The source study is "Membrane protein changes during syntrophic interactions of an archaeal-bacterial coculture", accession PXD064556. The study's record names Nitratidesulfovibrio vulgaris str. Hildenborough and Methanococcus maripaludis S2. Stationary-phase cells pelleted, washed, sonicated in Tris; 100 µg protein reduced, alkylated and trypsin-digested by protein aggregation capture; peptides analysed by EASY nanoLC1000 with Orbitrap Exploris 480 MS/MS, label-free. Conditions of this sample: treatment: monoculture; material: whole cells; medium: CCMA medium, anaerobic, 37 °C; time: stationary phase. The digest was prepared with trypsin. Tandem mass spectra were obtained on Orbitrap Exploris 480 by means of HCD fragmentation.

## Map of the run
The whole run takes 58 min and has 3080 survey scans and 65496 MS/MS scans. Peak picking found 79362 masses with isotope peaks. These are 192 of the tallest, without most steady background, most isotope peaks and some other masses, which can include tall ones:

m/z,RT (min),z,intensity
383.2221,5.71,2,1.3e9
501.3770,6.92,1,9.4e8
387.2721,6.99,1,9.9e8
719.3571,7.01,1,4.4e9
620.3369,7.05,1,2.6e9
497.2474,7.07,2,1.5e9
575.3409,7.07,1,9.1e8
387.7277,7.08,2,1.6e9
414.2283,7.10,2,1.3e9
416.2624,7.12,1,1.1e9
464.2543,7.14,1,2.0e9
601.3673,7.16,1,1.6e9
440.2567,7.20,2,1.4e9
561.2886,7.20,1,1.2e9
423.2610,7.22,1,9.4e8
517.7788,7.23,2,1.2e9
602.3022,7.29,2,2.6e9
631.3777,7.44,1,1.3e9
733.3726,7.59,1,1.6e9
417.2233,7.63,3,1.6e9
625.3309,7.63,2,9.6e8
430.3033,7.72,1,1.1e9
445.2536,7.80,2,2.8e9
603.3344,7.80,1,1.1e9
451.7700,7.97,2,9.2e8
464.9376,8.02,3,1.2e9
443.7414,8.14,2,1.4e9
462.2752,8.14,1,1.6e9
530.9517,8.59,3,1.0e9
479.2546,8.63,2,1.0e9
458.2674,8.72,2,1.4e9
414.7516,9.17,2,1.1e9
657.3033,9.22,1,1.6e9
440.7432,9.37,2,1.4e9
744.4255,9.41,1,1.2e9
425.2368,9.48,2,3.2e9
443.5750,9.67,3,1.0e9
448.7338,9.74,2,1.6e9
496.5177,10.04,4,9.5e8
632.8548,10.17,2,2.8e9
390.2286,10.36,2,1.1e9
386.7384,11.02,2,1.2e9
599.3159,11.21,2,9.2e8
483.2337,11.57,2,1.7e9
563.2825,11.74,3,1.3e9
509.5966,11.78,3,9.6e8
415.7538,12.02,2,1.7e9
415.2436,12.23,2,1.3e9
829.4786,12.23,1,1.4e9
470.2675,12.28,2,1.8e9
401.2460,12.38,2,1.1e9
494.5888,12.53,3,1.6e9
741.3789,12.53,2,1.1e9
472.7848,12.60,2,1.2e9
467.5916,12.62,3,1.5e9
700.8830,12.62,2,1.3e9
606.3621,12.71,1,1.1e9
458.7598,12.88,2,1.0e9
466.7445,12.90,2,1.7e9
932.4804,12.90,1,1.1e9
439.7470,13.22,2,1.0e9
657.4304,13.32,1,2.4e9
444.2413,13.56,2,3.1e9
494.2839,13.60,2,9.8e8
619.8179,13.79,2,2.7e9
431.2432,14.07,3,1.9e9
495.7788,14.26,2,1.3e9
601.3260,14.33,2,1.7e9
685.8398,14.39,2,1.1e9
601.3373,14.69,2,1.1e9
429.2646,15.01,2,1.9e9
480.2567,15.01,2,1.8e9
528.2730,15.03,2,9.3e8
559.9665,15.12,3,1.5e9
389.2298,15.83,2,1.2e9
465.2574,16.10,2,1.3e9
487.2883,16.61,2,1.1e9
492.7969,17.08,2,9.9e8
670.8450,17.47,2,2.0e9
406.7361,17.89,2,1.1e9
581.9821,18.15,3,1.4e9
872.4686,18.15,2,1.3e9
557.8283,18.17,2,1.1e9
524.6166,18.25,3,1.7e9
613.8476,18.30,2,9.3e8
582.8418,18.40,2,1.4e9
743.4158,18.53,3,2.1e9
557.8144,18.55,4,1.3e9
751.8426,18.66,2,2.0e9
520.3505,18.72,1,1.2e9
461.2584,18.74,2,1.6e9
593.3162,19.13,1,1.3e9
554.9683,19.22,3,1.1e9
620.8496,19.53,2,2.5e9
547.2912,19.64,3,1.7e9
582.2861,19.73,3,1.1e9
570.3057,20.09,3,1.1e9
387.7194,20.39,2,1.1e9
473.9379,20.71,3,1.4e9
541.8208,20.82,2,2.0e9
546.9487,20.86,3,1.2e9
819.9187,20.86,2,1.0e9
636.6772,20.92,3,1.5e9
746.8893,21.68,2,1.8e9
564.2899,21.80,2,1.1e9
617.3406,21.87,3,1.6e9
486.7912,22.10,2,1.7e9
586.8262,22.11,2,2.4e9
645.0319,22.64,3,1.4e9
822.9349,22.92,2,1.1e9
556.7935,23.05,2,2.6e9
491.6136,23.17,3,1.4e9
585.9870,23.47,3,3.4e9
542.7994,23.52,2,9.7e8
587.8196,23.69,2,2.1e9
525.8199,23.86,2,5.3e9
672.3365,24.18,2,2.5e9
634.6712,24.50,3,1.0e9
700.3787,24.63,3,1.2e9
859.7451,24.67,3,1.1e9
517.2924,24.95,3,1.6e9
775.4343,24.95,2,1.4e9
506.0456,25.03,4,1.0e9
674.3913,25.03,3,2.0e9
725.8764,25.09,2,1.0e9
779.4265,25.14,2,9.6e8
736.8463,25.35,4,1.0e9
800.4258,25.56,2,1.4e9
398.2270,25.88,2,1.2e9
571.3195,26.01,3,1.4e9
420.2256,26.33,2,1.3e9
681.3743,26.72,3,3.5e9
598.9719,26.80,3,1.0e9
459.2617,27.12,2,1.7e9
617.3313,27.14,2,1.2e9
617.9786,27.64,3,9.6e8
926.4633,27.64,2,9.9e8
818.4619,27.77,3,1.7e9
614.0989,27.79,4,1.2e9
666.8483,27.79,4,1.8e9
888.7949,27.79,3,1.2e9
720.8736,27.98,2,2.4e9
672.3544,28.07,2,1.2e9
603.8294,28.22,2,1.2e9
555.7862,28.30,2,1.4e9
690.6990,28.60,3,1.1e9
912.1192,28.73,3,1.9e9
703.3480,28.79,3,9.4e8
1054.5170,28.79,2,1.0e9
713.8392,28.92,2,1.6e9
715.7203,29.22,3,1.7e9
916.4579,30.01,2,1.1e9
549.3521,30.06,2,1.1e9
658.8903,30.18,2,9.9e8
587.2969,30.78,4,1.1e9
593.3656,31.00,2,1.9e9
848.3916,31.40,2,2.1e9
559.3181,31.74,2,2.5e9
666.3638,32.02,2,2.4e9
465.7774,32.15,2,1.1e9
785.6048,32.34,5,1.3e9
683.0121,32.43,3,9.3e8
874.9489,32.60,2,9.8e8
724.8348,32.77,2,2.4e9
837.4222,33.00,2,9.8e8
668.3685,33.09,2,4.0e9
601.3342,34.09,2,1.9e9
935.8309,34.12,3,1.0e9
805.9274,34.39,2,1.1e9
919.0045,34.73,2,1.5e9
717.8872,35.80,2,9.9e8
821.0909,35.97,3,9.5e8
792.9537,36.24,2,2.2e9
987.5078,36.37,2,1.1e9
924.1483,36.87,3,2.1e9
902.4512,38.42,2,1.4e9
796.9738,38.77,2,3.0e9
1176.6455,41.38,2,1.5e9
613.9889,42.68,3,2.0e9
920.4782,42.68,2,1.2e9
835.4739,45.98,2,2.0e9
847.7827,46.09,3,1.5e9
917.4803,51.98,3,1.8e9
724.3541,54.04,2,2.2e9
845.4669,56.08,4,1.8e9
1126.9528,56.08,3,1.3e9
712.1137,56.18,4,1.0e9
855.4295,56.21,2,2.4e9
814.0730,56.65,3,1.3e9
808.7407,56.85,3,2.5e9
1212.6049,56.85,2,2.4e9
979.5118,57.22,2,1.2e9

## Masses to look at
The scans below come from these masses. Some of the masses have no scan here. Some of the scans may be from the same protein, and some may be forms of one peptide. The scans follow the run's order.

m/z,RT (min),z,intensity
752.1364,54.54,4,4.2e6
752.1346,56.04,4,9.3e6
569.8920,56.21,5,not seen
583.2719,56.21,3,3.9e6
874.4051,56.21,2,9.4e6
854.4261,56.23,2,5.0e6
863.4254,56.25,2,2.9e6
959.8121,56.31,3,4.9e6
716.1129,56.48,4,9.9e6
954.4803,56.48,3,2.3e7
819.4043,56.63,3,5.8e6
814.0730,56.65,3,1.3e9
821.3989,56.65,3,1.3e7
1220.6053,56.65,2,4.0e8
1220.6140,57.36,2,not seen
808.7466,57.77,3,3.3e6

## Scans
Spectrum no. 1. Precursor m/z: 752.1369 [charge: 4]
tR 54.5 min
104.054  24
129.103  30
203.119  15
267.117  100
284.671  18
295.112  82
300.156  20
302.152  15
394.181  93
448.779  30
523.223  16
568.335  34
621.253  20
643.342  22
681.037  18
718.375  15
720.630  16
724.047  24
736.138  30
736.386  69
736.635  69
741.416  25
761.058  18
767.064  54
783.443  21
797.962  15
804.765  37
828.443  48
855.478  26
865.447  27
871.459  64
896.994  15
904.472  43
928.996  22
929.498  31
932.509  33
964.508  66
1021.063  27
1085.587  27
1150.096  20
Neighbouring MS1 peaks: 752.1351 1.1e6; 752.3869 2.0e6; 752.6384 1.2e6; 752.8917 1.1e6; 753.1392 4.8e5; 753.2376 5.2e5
Assignment: M(ox)FVEALEEIAM(ox)DIAKEAADLSKHAGRK (0.99)
Identified fragments:
568.335 → y5
284.671 → y5^2+
448.779 → y8^2+ +LSK
741.416 → y14^2+
797.962 → y15^2+ +I
855.478 → y16^2+ +D
928.996 → y17^2+ +M(ox)
964.508 → y18^2+ +A
643.342 → y18^3+
1021.063 → y19^2+ +I
681.037 → y19^3+
1085.587 → y20^2+ +E
724.047 → y20^3+
1150.096 → y21^2+ +E
767.064 → y21^3+
804.765 → y22^3+ +L
828.443 → y23^3+ +A
871.459 → y24^3+ +E
904.472 → y25^3+ +V
295.112 → b2 +M(ox)F
394.181 → b3 +V
523.223 → b4 +E
129.103 → y1-H2O
896.994 → y17-CH4SO^2+
932.509 → y18-CH4SO^2+
267.117 → a2
736.138 → prec-CH4SO^4+
300.156 → VEA internal
104.054 → imm(M)
736.386 → prec-CH4SO^4+ isotope
736.635 → prec-CH4SO^4+ 2nd isotope
929.498 → y17^2+ isotope

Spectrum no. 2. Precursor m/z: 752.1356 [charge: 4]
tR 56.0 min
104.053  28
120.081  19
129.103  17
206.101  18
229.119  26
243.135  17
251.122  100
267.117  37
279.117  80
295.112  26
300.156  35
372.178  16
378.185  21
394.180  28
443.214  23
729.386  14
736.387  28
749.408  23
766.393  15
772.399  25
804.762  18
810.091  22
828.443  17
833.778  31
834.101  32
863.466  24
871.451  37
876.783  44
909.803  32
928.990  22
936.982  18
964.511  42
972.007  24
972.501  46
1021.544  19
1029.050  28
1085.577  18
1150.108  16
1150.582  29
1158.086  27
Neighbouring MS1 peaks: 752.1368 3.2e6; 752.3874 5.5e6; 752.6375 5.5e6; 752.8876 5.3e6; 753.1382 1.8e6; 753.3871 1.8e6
Same precursor as scan 1, but 2 min later. The peaks in common include that scan's b3, y17^2+, y18^2+, y20^2+, y21^2+, y22^3+, y23^3+ and y24^3+.
Assignment: M(ox)FVEALEEIAM(ox)DIAKEAADLSKHAGRK (0.85)
Identified fragments:
928.990 → y17^2+
964.511 → y18^2+ +A
1085.577 → y20^2+ +EI
1150.108 → y21^2+ +E
804.762 → y22^3+ +L
828.443 → y23^3+ +A
871.451 → y24^3+ +E
295.112 → b2 +M(ox)F
394.180 → b3 +V
129.103 → y1-H2O
267.117 → a2
300.156 → VEA internal
372.178 → LEE internal
443.214 → EALE internal
104.053 → imm(M)
120.081 → imm(F)

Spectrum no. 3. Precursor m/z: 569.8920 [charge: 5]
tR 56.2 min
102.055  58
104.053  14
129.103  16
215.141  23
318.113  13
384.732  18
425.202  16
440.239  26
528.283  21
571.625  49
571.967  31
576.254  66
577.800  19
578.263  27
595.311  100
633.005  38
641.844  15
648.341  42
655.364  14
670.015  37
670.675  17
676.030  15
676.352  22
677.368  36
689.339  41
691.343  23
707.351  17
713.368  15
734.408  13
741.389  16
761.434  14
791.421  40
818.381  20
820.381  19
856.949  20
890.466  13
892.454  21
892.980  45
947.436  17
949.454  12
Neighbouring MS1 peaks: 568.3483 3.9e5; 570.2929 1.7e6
Assignment: MFVEALEEIAMDIAKEAADLSKHAGR (0.99)
Identified fragments:
440.239 → y4
655.364 → y6 +SK
384.732 → y7^2+ +L
577.800 → y11^2+
641.844 → y12^2+ +K
677.368 → y13^2+ +A
791.421 → y15^2+ +DI
856.949 → y16^2+ +M
571.625 → y16^3+
892.454 → y17^2+ +A
595.311 → y17^3+
633.005 → y18^3+ +I
676.030 → y19^3+ +E
578.263 → b5
691.343 → b6 +L
820.381 → b7 +E
318.113 → AMD internal
102.055 → imm(E)
104.053 → imm(M)

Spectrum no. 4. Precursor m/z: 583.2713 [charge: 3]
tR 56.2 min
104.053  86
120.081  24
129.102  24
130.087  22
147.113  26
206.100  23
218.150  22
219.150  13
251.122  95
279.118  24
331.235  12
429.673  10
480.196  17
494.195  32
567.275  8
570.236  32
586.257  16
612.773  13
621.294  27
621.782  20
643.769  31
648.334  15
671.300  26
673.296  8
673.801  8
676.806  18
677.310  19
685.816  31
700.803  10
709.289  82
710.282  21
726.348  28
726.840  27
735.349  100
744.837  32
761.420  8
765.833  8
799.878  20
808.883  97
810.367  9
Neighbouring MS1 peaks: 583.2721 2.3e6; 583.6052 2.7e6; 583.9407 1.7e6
Assignment: MFVEALEEIAMDIAK and a calcium ion in place of two protons (+37.947 Da), position not fixed by the fragments (0.90)
Identified fragments:
147.113 → y1 +K
218.150 → y2 +A
331.235 → y3 +I
648.334 → y6 +AMD
761.420 → y7 +I
621.294 → y11^2+
685.816 → y12^2+ +E
735.349 → y13^2+ +V
808.883 → y14^2+ +F
279.118 → b2 +MF
129.102 → y1-H2O
130.087 → y1-NH3
612.773 → y11-NH3^2+
676.806 → y12-H2O^2+
677.310 → y12-NH3^2+
726.348 → y13-H2O^2+
726.840 → y13-NH3^2+
799.878 → y14-H2O^2+
251.122 → a2
104.053 → imm(M)
120.081 → imm(F)

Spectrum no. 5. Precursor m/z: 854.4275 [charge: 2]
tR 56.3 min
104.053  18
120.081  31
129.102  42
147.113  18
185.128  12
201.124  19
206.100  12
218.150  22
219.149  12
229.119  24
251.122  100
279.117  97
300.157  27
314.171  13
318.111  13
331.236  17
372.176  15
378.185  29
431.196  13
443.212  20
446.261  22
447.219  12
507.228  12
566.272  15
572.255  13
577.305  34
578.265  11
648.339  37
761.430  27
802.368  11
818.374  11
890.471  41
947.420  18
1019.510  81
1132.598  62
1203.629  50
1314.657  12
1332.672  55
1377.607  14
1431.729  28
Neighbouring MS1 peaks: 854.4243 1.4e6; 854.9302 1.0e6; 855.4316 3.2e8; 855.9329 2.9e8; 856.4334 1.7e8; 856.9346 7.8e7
Assignment: unidentified

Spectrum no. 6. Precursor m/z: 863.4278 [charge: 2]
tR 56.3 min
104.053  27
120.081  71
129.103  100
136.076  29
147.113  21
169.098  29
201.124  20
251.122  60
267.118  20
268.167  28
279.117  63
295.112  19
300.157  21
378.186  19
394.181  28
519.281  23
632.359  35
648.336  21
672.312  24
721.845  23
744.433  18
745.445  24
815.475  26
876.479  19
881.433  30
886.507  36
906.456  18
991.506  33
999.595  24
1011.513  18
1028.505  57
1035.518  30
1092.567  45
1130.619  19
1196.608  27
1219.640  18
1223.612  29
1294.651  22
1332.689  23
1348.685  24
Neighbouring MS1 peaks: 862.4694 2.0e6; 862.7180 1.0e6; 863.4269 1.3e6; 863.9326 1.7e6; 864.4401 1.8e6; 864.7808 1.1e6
Assignment: MFVEALEEIAM(ox)DIAK (0.90)
Identified fragments:
147.113 → y1 +K
906.456 → y8
1035.518 → y9 +E
1219.640 → y11 +AL
1348.685 → y12 +E
279.117 → b2 +MF
378.186 → b3 +V
129.103 → y1-H2O
201.124 → y2-NH3
251.122 → a2
300.157 → VEA internal
104.053 → imm(M)
120.081 → imm(F)

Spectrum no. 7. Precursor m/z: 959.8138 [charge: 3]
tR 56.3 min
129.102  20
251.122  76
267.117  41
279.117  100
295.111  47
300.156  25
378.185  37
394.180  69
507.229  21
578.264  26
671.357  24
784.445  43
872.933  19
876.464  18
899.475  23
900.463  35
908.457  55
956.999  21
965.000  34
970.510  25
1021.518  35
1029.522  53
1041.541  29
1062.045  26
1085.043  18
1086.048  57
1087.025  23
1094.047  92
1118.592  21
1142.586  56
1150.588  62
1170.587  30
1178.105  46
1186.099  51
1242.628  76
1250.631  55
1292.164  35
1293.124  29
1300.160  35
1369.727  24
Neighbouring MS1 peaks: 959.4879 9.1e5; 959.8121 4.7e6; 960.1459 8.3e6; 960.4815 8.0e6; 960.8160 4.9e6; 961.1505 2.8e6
Compared with scan 3, the neutral mass is about 32.00 Da heavier. Recurring here: that scan's b5. Shifted by that mass, divided by the ion's charge: that scan's y16^2+ to 872.933, y17^2+ to 908.457.
Assignment: MFVEALEEIAM(ox)DIAKEAADLSKH(ox)AGR (0.99)
Identified fragments:
671.357 → y6
784.445 → y7 +L
899.475 → y8 +D
970.510 → y9 +A
1041.541 → y10 +A
1170.587 → y11 +E
1369.727 → y13 +AK
872.933 → y16^2+ +M(ox)DI
908.457 → y17^2+ +A
965.000 → y18^2+ +I
1029.522 → y19^2+ +E
1094.047 → y20^2+ +E
1150.588 → y21^2+ +L
1186.099 → y22^2+ +A
1250.631 → y23^2+ +E
1300.160 → y24^2+ +V
279.117 → b2 +MF
378.185 → b3 +V
507.229 → b4 +E
578.264 → b5 +A
876.464 → y17-CH4SO^2+
1062.045 → y20-CH4SO^2+
1085.043 → y20-H2O^2+
1118.592 → y21-CH4SO^2+
251.122 → a2
300.156 → VEA internal

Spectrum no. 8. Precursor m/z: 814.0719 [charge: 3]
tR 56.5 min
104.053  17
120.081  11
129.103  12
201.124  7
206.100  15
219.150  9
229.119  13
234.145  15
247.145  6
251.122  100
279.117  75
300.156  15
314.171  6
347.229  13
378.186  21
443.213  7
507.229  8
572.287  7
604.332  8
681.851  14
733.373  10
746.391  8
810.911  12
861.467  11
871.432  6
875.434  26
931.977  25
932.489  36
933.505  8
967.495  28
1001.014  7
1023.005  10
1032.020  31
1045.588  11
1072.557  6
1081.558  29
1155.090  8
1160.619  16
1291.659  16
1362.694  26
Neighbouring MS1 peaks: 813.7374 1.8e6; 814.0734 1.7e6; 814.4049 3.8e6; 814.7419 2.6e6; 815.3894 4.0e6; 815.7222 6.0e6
Relative to scan 7, this peptide measures about 437.23 Da lighter. The peaks in common include scan 7's b2, b3 and b4. Shifted by that mass, divided by the ion's charge: that scan's y7 to 347.229 (y3 here), y11 to 733.373 (y7 here), y18^2+ to 746.391 (y14^2+ here), y19^2+ to 810.911 (y15^2+ here), y20^2+ to 875.434 (y16^2+ here).
Assignment: MFVEALEEIAM(ox)DIAKEAADLSK (0.99)
Identified fragments:
234.145 → y2 +SK
347.229 → y3 +L
604.332 → y6 +AAD
733.373 → y7 +E
861.467 → y8 +K
1045.588 → y10 +IA
1160.619 → y11 +D
746.391 → y14^2+ +IAM(ox)
810.911 → y15^2+ +E
875.434 → y16^2+ +E
931.977 → y17^2+ +L
967.495 → y18^2+ +A
1032.020 → y19^2+ +E
1081.558 → y20^2+ +V
1155.090 → y21^2+ +F
279.117 → b2 +MF
378.186 → b3 +V
507.229 → b4 +E
129.103 → y1-H2O
1023.005 → y19-H2O^2+
1072.557 → y20-H2O^2+
251.122 → a2
201.124 → LS internal
219.150 → FV-CO internal
229.119 → VE internal
247.145 → FV internal
300.156 → VEA internal
314.171 → EAL internal
443.213 → EALE internal
104.053 → imm(M)
120.081 → imm(F)

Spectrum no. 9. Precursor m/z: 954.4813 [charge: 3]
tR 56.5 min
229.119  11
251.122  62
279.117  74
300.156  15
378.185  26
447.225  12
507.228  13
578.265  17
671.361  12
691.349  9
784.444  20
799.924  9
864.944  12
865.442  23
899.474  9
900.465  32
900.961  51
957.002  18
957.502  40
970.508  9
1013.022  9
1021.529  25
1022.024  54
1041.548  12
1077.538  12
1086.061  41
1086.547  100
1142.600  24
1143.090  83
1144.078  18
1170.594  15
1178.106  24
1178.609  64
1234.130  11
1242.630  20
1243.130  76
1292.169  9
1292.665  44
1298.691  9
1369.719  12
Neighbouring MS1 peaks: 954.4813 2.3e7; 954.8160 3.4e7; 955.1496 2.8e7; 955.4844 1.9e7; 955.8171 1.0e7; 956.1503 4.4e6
Against scan 7, this peptide measures about 16.00 Da lighter. Recurring here: scan 7's b5, y6, y7, y8, y9, y10, y11 and y13. Shifted by that mass, divided by the ion's charge: scan 7's y16^2+ to 864.944, y17^2+ to 900.465, y18^2+ to 957.002, y19^2+ to 1021.529, y20^2+ to 1086.061.
Assignment: MFVEALEEIAMDIAKEAADLSKH(ox)AGR (0.99)
Identified fragments:
671.361 → y6
784.444 → y7 +L
899.474 → y8 +D
970.508 → y9 +A
1041.548 → y10 +A
1170.594 → y11 +E
1298.691 → y12 +K
1369.719 → y13 +A
864.944 → y16^2+ +MDI
900.465 → y17^2+ +A
957.002 → y18^2+ +I
1021.529 → y19^2+ +E
1086.061 → y20^2+ +E
1142.600 → y21^2+ +L
1178.106 → y22^2+ +A
1242.630 → y23^2+ +E
1292.169 → y24^2+ +V
279.117 → b2 +MF
378.185 → b3 +V
507.228 → b4 +E
578.265 → b5 +A
691.349 → b6 +L
1013.022 → y19-NH3^2+
1077.538 → y20-NH3^2+
1234.130 → y23-NH3^2+
251.122 → a2
229.119 → VE internal
300.156 → VEA internal
447.225 → FVEA internal
865.442 → y16^2+ isotope
900.961 → y17^2+ isotope
957.502 → y18^2+ isotope
1022.024 → y19^2+ isotope
1178.609 → y22^2+ isotope

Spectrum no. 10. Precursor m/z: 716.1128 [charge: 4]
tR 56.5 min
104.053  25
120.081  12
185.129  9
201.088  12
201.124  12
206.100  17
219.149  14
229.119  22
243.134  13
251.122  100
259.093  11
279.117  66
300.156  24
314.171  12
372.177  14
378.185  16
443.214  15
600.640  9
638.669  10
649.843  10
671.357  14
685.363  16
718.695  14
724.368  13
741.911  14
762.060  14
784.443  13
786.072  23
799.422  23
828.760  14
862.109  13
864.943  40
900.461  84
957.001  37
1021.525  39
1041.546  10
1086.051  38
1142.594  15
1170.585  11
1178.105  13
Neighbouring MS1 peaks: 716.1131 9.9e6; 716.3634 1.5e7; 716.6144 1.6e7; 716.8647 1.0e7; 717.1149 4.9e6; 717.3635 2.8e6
The same neutral mass as scan 9, at another charge and at about the same time. Recurring here: that scan's y11, y16^2+, y17^2+, y18^2+, y19^2+, y20^2+, y21^2+ and y22^2+.
Assignment: MFVEALEEIAMDIAKEAADLSKH(ox)AGR (0.99)
Identified fragments:
671.357 → y6
784.443 → y7 +L
1041.546 → y10 +AAD
1170.585 → y11 +E
649.843 → y12^2+ +K
685.363 → y13^2+ +A
741.911 → y14^2+ +I
799.422 → y15^2+ +D
864.943 → y16^2+ +M
900.461 → y17^2+ +A
600.640 → y17^3+
957.001 → y18^2+ +I
1021.525 → y19^2+ +E
1086.051 → y20^2+ +E
724.368 → y20^3+
1142.594 → y21^2+ +L
762.060 → y21^3+
1178.105 → y22^2+ +A
828.760 → y23^3+ +E
279.117 → b2 +MF
378.185 → b3 +V
251.122 → a2
185.129 → AL internal
201.088 → EA internal
201.124 → LS internal
229.119 → VE internal
243.134 → LE internal
259.093 → EE internal
300.156 → VEA internal
314.171 → EAL internal
372.177 → LEE internal
443.214 → EALE internal
104.053 → imm(M)
120.081 → imm(F)

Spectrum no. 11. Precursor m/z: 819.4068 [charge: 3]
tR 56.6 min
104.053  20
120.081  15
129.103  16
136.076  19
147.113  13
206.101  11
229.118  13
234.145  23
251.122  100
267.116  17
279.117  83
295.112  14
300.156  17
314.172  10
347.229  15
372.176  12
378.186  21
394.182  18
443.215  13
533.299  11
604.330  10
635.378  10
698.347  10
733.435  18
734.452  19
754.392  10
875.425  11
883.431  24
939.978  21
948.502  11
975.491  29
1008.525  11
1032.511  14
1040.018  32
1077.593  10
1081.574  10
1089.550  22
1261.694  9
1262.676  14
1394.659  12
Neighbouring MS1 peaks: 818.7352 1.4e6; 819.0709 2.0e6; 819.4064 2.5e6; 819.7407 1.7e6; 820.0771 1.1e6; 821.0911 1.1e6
Relative to scan 8, this peptide measures about 16.00 Da heavier. Shared peaks include scan 8's y2, y3, y6 and y16^2+. Moved by the same mass: scan 8's b3 to 394.182.
Assignment: M(ox)FVEALEEIAM(ox)DIAKEAADLSK (0.90)
Identified fragments:
147.113 → y1 +K
234.145 → y2 +S
347.229 → y3 +L
533.299 → y5 +AD
604.330 → y6 +A
875.425 → y16^2+
295.112 → b2 +M(ox)F
394.182 → b3 +V
129.103 → y1-H2O
267.116 → a2
300.156 → VEA internal
314.172 → EAL internal
372.176 → LEE internal
443.215 → EALE internal
104.053 → imm(M)
120.081 → imm(F)

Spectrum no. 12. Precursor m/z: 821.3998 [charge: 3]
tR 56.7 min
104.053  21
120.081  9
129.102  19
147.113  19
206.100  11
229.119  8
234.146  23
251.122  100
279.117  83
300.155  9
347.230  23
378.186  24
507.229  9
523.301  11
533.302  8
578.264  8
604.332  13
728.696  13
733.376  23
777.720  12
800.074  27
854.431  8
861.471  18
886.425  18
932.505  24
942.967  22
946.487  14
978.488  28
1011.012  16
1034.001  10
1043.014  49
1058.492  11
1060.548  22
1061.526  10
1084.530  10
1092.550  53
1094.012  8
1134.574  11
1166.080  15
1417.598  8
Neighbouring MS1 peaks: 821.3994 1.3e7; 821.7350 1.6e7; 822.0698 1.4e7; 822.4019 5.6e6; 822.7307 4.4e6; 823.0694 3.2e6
Compared with scan 11, this peptide measures about 5.98 Da heavier. The peaks in common include that scan's y1, y2, y3 and y6.
Assignment: MFVEALEEIAM(ox)DIAKEAADLSK with a sodium ion in place of a proton (+21.982 Da); the site is not settled (0.90)
Identified fragments:
147.113 → y1 +K
234.146 → y2 +S
347.230 → y3 +L
604.332 → y6 +AAD
733.376 → y7 +E
861.471 → y8 +K
932.505 → y9 +A
523.301 → y10^2+ +I
886.425 → y16^2+
942.967 → y17^2+ +L
978.488 → y18^2+ +A
1043.014 → y19^2+ +E
1092.550 → y20^2+ +V
728.696 → y20^3+
1166.080 → y21^2+ +F
777.720 → y21^3+
279.117 → b2 +MF
378.186 → b3 +V
507.229 → b4 +E
578.264 → b5 +A
1417.598 → b12
1058.492 → b19^2+
129.102 → y1-H2O
854.431 → y16-CH4SO^2+
946.487 → y18-CH4SO^2+
1011.012 → y19-CH4SO^2+
1034.001 → y19-H2O^2+
1060.548 → y20-CH4SO^2+
251.122 → a2
800.074 → prec-CH4SO^3+
229.119 → VE internal
300.155 → VEA internal
104.053 → imm(M)
120.081 → imm(F)

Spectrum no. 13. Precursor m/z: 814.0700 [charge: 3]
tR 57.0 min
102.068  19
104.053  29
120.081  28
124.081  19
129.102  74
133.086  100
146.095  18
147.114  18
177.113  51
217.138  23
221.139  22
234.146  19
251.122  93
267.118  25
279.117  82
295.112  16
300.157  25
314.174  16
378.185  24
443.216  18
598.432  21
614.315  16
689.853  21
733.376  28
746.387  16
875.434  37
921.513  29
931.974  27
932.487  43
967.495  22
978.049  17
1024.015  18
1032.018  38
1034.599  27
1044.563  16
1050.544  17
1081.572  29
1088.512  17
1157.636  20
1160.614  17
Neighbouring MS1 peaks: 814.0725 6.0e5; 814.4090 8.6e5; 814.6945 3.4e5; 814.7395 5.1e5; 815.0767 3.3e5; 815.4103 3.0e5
The same precursor as scan 8. Shared peaks include that scan's y2, y7, y11, y14^2+, y16^2+, y17^2+, y18^2+ and y19^2+.
Assignment: MFVEALEEIAM(ox)DIAKEAADLSK (0.99)
Identified fragments:
147.114 → y1 +K
234.146 → y2 +S
733.376 → y7
1160.614 → y11
689.853 → y13^2+ +AM(ox)
746.387 → y14^2+ +I
875.434 → y16^2+ +EE
931.974 → y17^2+ +L
967.495 → y18^2+ +A
1032.018 → y19^2+ +E
279.117 → b2 +MF
378.185 → b3 +V
129.102 → y1-H2O
251.122 → a2
300.157 → VEA internal
314.174 → EAL internal
443.216 → EALE internal
104.053 → imm(M)
120.081 → imm(F)

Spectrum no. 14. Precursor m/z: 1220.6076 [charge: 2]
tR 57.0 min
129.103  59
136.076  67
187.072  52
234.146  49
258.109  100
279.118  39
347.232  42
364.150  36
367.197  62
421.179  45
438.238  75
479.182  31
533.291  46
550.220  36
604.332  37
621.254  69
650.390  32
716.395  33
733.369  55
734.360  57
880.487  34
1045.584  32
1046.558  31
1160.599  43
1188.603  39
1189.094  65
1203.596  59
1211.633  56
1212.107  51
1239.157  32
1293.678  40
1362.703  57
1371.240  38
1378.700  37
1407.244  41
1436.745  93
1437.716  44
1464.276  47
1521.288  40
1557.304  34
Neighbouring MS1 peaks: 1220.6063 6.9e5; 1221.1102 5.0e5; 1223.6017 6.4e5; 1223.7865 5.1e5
Same neutral mass as scan 8, at another charge. Recurring here: that scan's b2, y2, y3, y6, y7, y10 and y11.
Assignment: MFVEALEEIAM(ox)DIAKEAADLSK (0.90)
Identified fragments:
234.146 → y2 +SK
347.232 → y3 +L
533.291 → y5 +AD
604.332 → y6 +A
733.369 → y7 +E
1045.584 → y10 +IAK
1160.599 → y11 +D
1378.700 → y13 +AM(ox)
279.118 → b2 +MF
129.103 → y1-H2O
1188.603 → prec-CH4SO^2+
1212.107 → prec-NH3^2+
258.109 → AAD internal
1189.094 → prec-CH4SO^2+ isotope

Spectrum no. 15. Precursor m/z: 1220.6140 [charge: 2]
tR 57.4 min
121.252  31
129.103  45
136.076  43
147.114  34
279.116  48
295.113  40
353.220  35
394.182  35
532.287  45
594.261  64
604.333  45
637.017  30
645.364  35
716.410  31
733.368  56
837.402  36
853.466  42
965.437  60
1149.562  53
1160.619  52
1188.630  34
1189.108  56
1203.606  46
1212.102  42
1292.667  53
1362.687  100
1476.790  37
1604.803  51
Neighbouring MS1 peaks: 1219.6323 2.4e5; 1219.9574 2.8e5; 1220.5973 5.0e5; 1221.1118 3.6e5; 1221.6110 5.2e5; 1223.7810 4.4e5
Same precursor as scan 14 and at about the same time. A modification may sit on another residue here, which would move the fragments between the two sites. Shared peaks include scan 14's y6, y7 and y11.
Assignment: M(ox)FVEALEEIAMDIAKEAADLSK (0.99)
Identified fragments:
147.114 → y1 +K
604.333 → y6
733.368 → y7 +E
1160.619 → y11
1362.687 → y13 +AM
1604.803 → y15 +EI
295.113 → b2 +M(ox)F
394.182 → b3 +V
594.261 → b5 +EA
965.437 → b8 +LEE
1149.562 → b10 +IA
129.103 → y1-H2O
1212.102 → prec-NH3^2+

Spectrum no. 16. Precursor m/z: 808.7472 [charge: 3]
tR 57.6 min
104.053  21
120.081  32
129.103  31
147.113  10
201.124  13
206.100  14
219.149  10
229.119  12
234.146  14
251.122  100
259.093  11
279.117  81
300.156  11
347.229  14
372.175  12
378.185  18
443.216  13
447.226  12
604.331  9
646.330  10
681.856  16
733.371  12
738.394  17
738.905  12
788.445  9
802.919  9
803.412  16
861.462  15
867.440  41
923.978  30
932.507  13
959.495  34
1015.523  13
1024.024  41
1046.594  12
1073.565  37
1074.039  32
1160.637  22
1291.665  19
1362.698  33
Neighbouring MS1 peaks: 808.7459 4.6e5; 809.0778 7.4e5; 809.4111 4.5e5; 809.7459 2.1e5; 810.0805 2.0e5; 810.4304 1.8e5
Against scan 13, this peptide measures about 15.97 Da lighter. Shared peaks include scan 13's b2, b3, y1, y2, y7 and y11. Moved by the same mass, divided by the ion's charge: that scan's y13^2+ to 681.856, y14^2+ to 738.394, y16^2+ to 867.440, y17^2+ to 923.978, y18^2+ to 959.495.
Assignment: MFVEALEEIAMDIAKEAADLSK (0.99)
Identified fragments:
147.113 → y1 +K
234.146 → y2 +S
347.229 → y3 +L
604.331 → y6 +AAD
733.371 → y7 +E
861.462 → y8 +K
932.507 → y9 +A
1160.637 → y11 +DI
1291.665 → y12 +M
646.330 → y12^2+
1362.698 → y13 +A
681.856 → y13^2+
738.394 → y14^2+ +I
802.919 → y15^2+ +E
867.440 → y16^2+ +E
923.978 → y17^2+ +L
959.495 → y18^2+ +A
1024.024 → y19^2+ +E
1073.565 → y20^2+ +V
279.117 → b2 +MF
378.185 → b3 +V
129.103 → y1-H2O
1015.523 → y19-NH3^2+
251.122 → a2
201.124 → LS internal
229.119 → VE internal
259.093 → EE internal
300.156 → VEA internal
372.175 → LEE internal
443.216 → EALE internal
447.226 → FVEA internal
104.053 → imm(M)
120.081 → imm(F)

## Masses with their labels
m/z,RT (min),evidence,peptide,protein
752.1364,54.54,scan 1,M(ox)FVEALEEIAM(ox)DIAKEAADLSKHAGRK,HMmA
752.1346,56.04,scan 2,M(ox)FVEALEEIAM(ox)DIAKEAADLSKHAGRK,HMmA
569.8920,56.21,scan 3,MFVEALEEIAMDIAKEAADLSKHAGR,HMmA
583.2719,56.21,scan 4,"MFVEALEEIAMDIAK plus a calcium ion in place of two protons (+37.947 Da), site not determined",HMmA
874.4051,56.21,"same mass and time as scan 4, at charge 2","MFVEALEEIAMDIAK and a calcium ion in place of two protons (+37.947 Da), position not fixed by the fragments",HMmA
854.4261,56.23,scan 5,unknown,-
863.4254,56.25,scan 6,MFVEALEEIAM(ox)DIAK,HMmA
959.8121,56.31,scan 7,MFVEALEEIAM(ox)DIAKEAADLSKH(ox)AGR,HMmA
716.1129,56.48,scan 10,MFVEALEEIAMDIAKEAADLSKH(ox)AGR,HMmA
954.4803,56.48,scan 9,MFVEALEEIAMDIAKEAADLSKH(ox)AGR,HMmA
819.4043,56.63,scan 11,M(ox)FVEALEEIAM(ox)DIAKEAADLSK,HMmA
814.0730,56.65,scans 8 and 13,MFVEALEEIAM(ox)DIAKEAADLSK,HMmA
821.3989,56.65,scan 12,"MFVEALEEIAM(ox)DIAKEAADLSK plus a sodium ion in place of a proton (+21.982 Da), site not determined",HMmA
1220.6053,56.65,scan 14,MFVEALEEIAM(ox)DIAKEAADLSK,HMmA
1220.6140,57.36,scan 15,M(ox)FVEALEEIAMDIAKEAADLSK,HMmA
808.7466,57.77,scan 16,MFVEALEEIAMDIAKEAADLSK,HMmA

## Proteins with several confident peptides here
- Scans 1, 2, 3, 4, 6, 7, 8, 9, 10, 11, 12, 13, 14, 15 and 16: 4 peptides of Archaeal histone A (HMmA, Q6M085). These scans cover residues 28-54 of its 67 residues.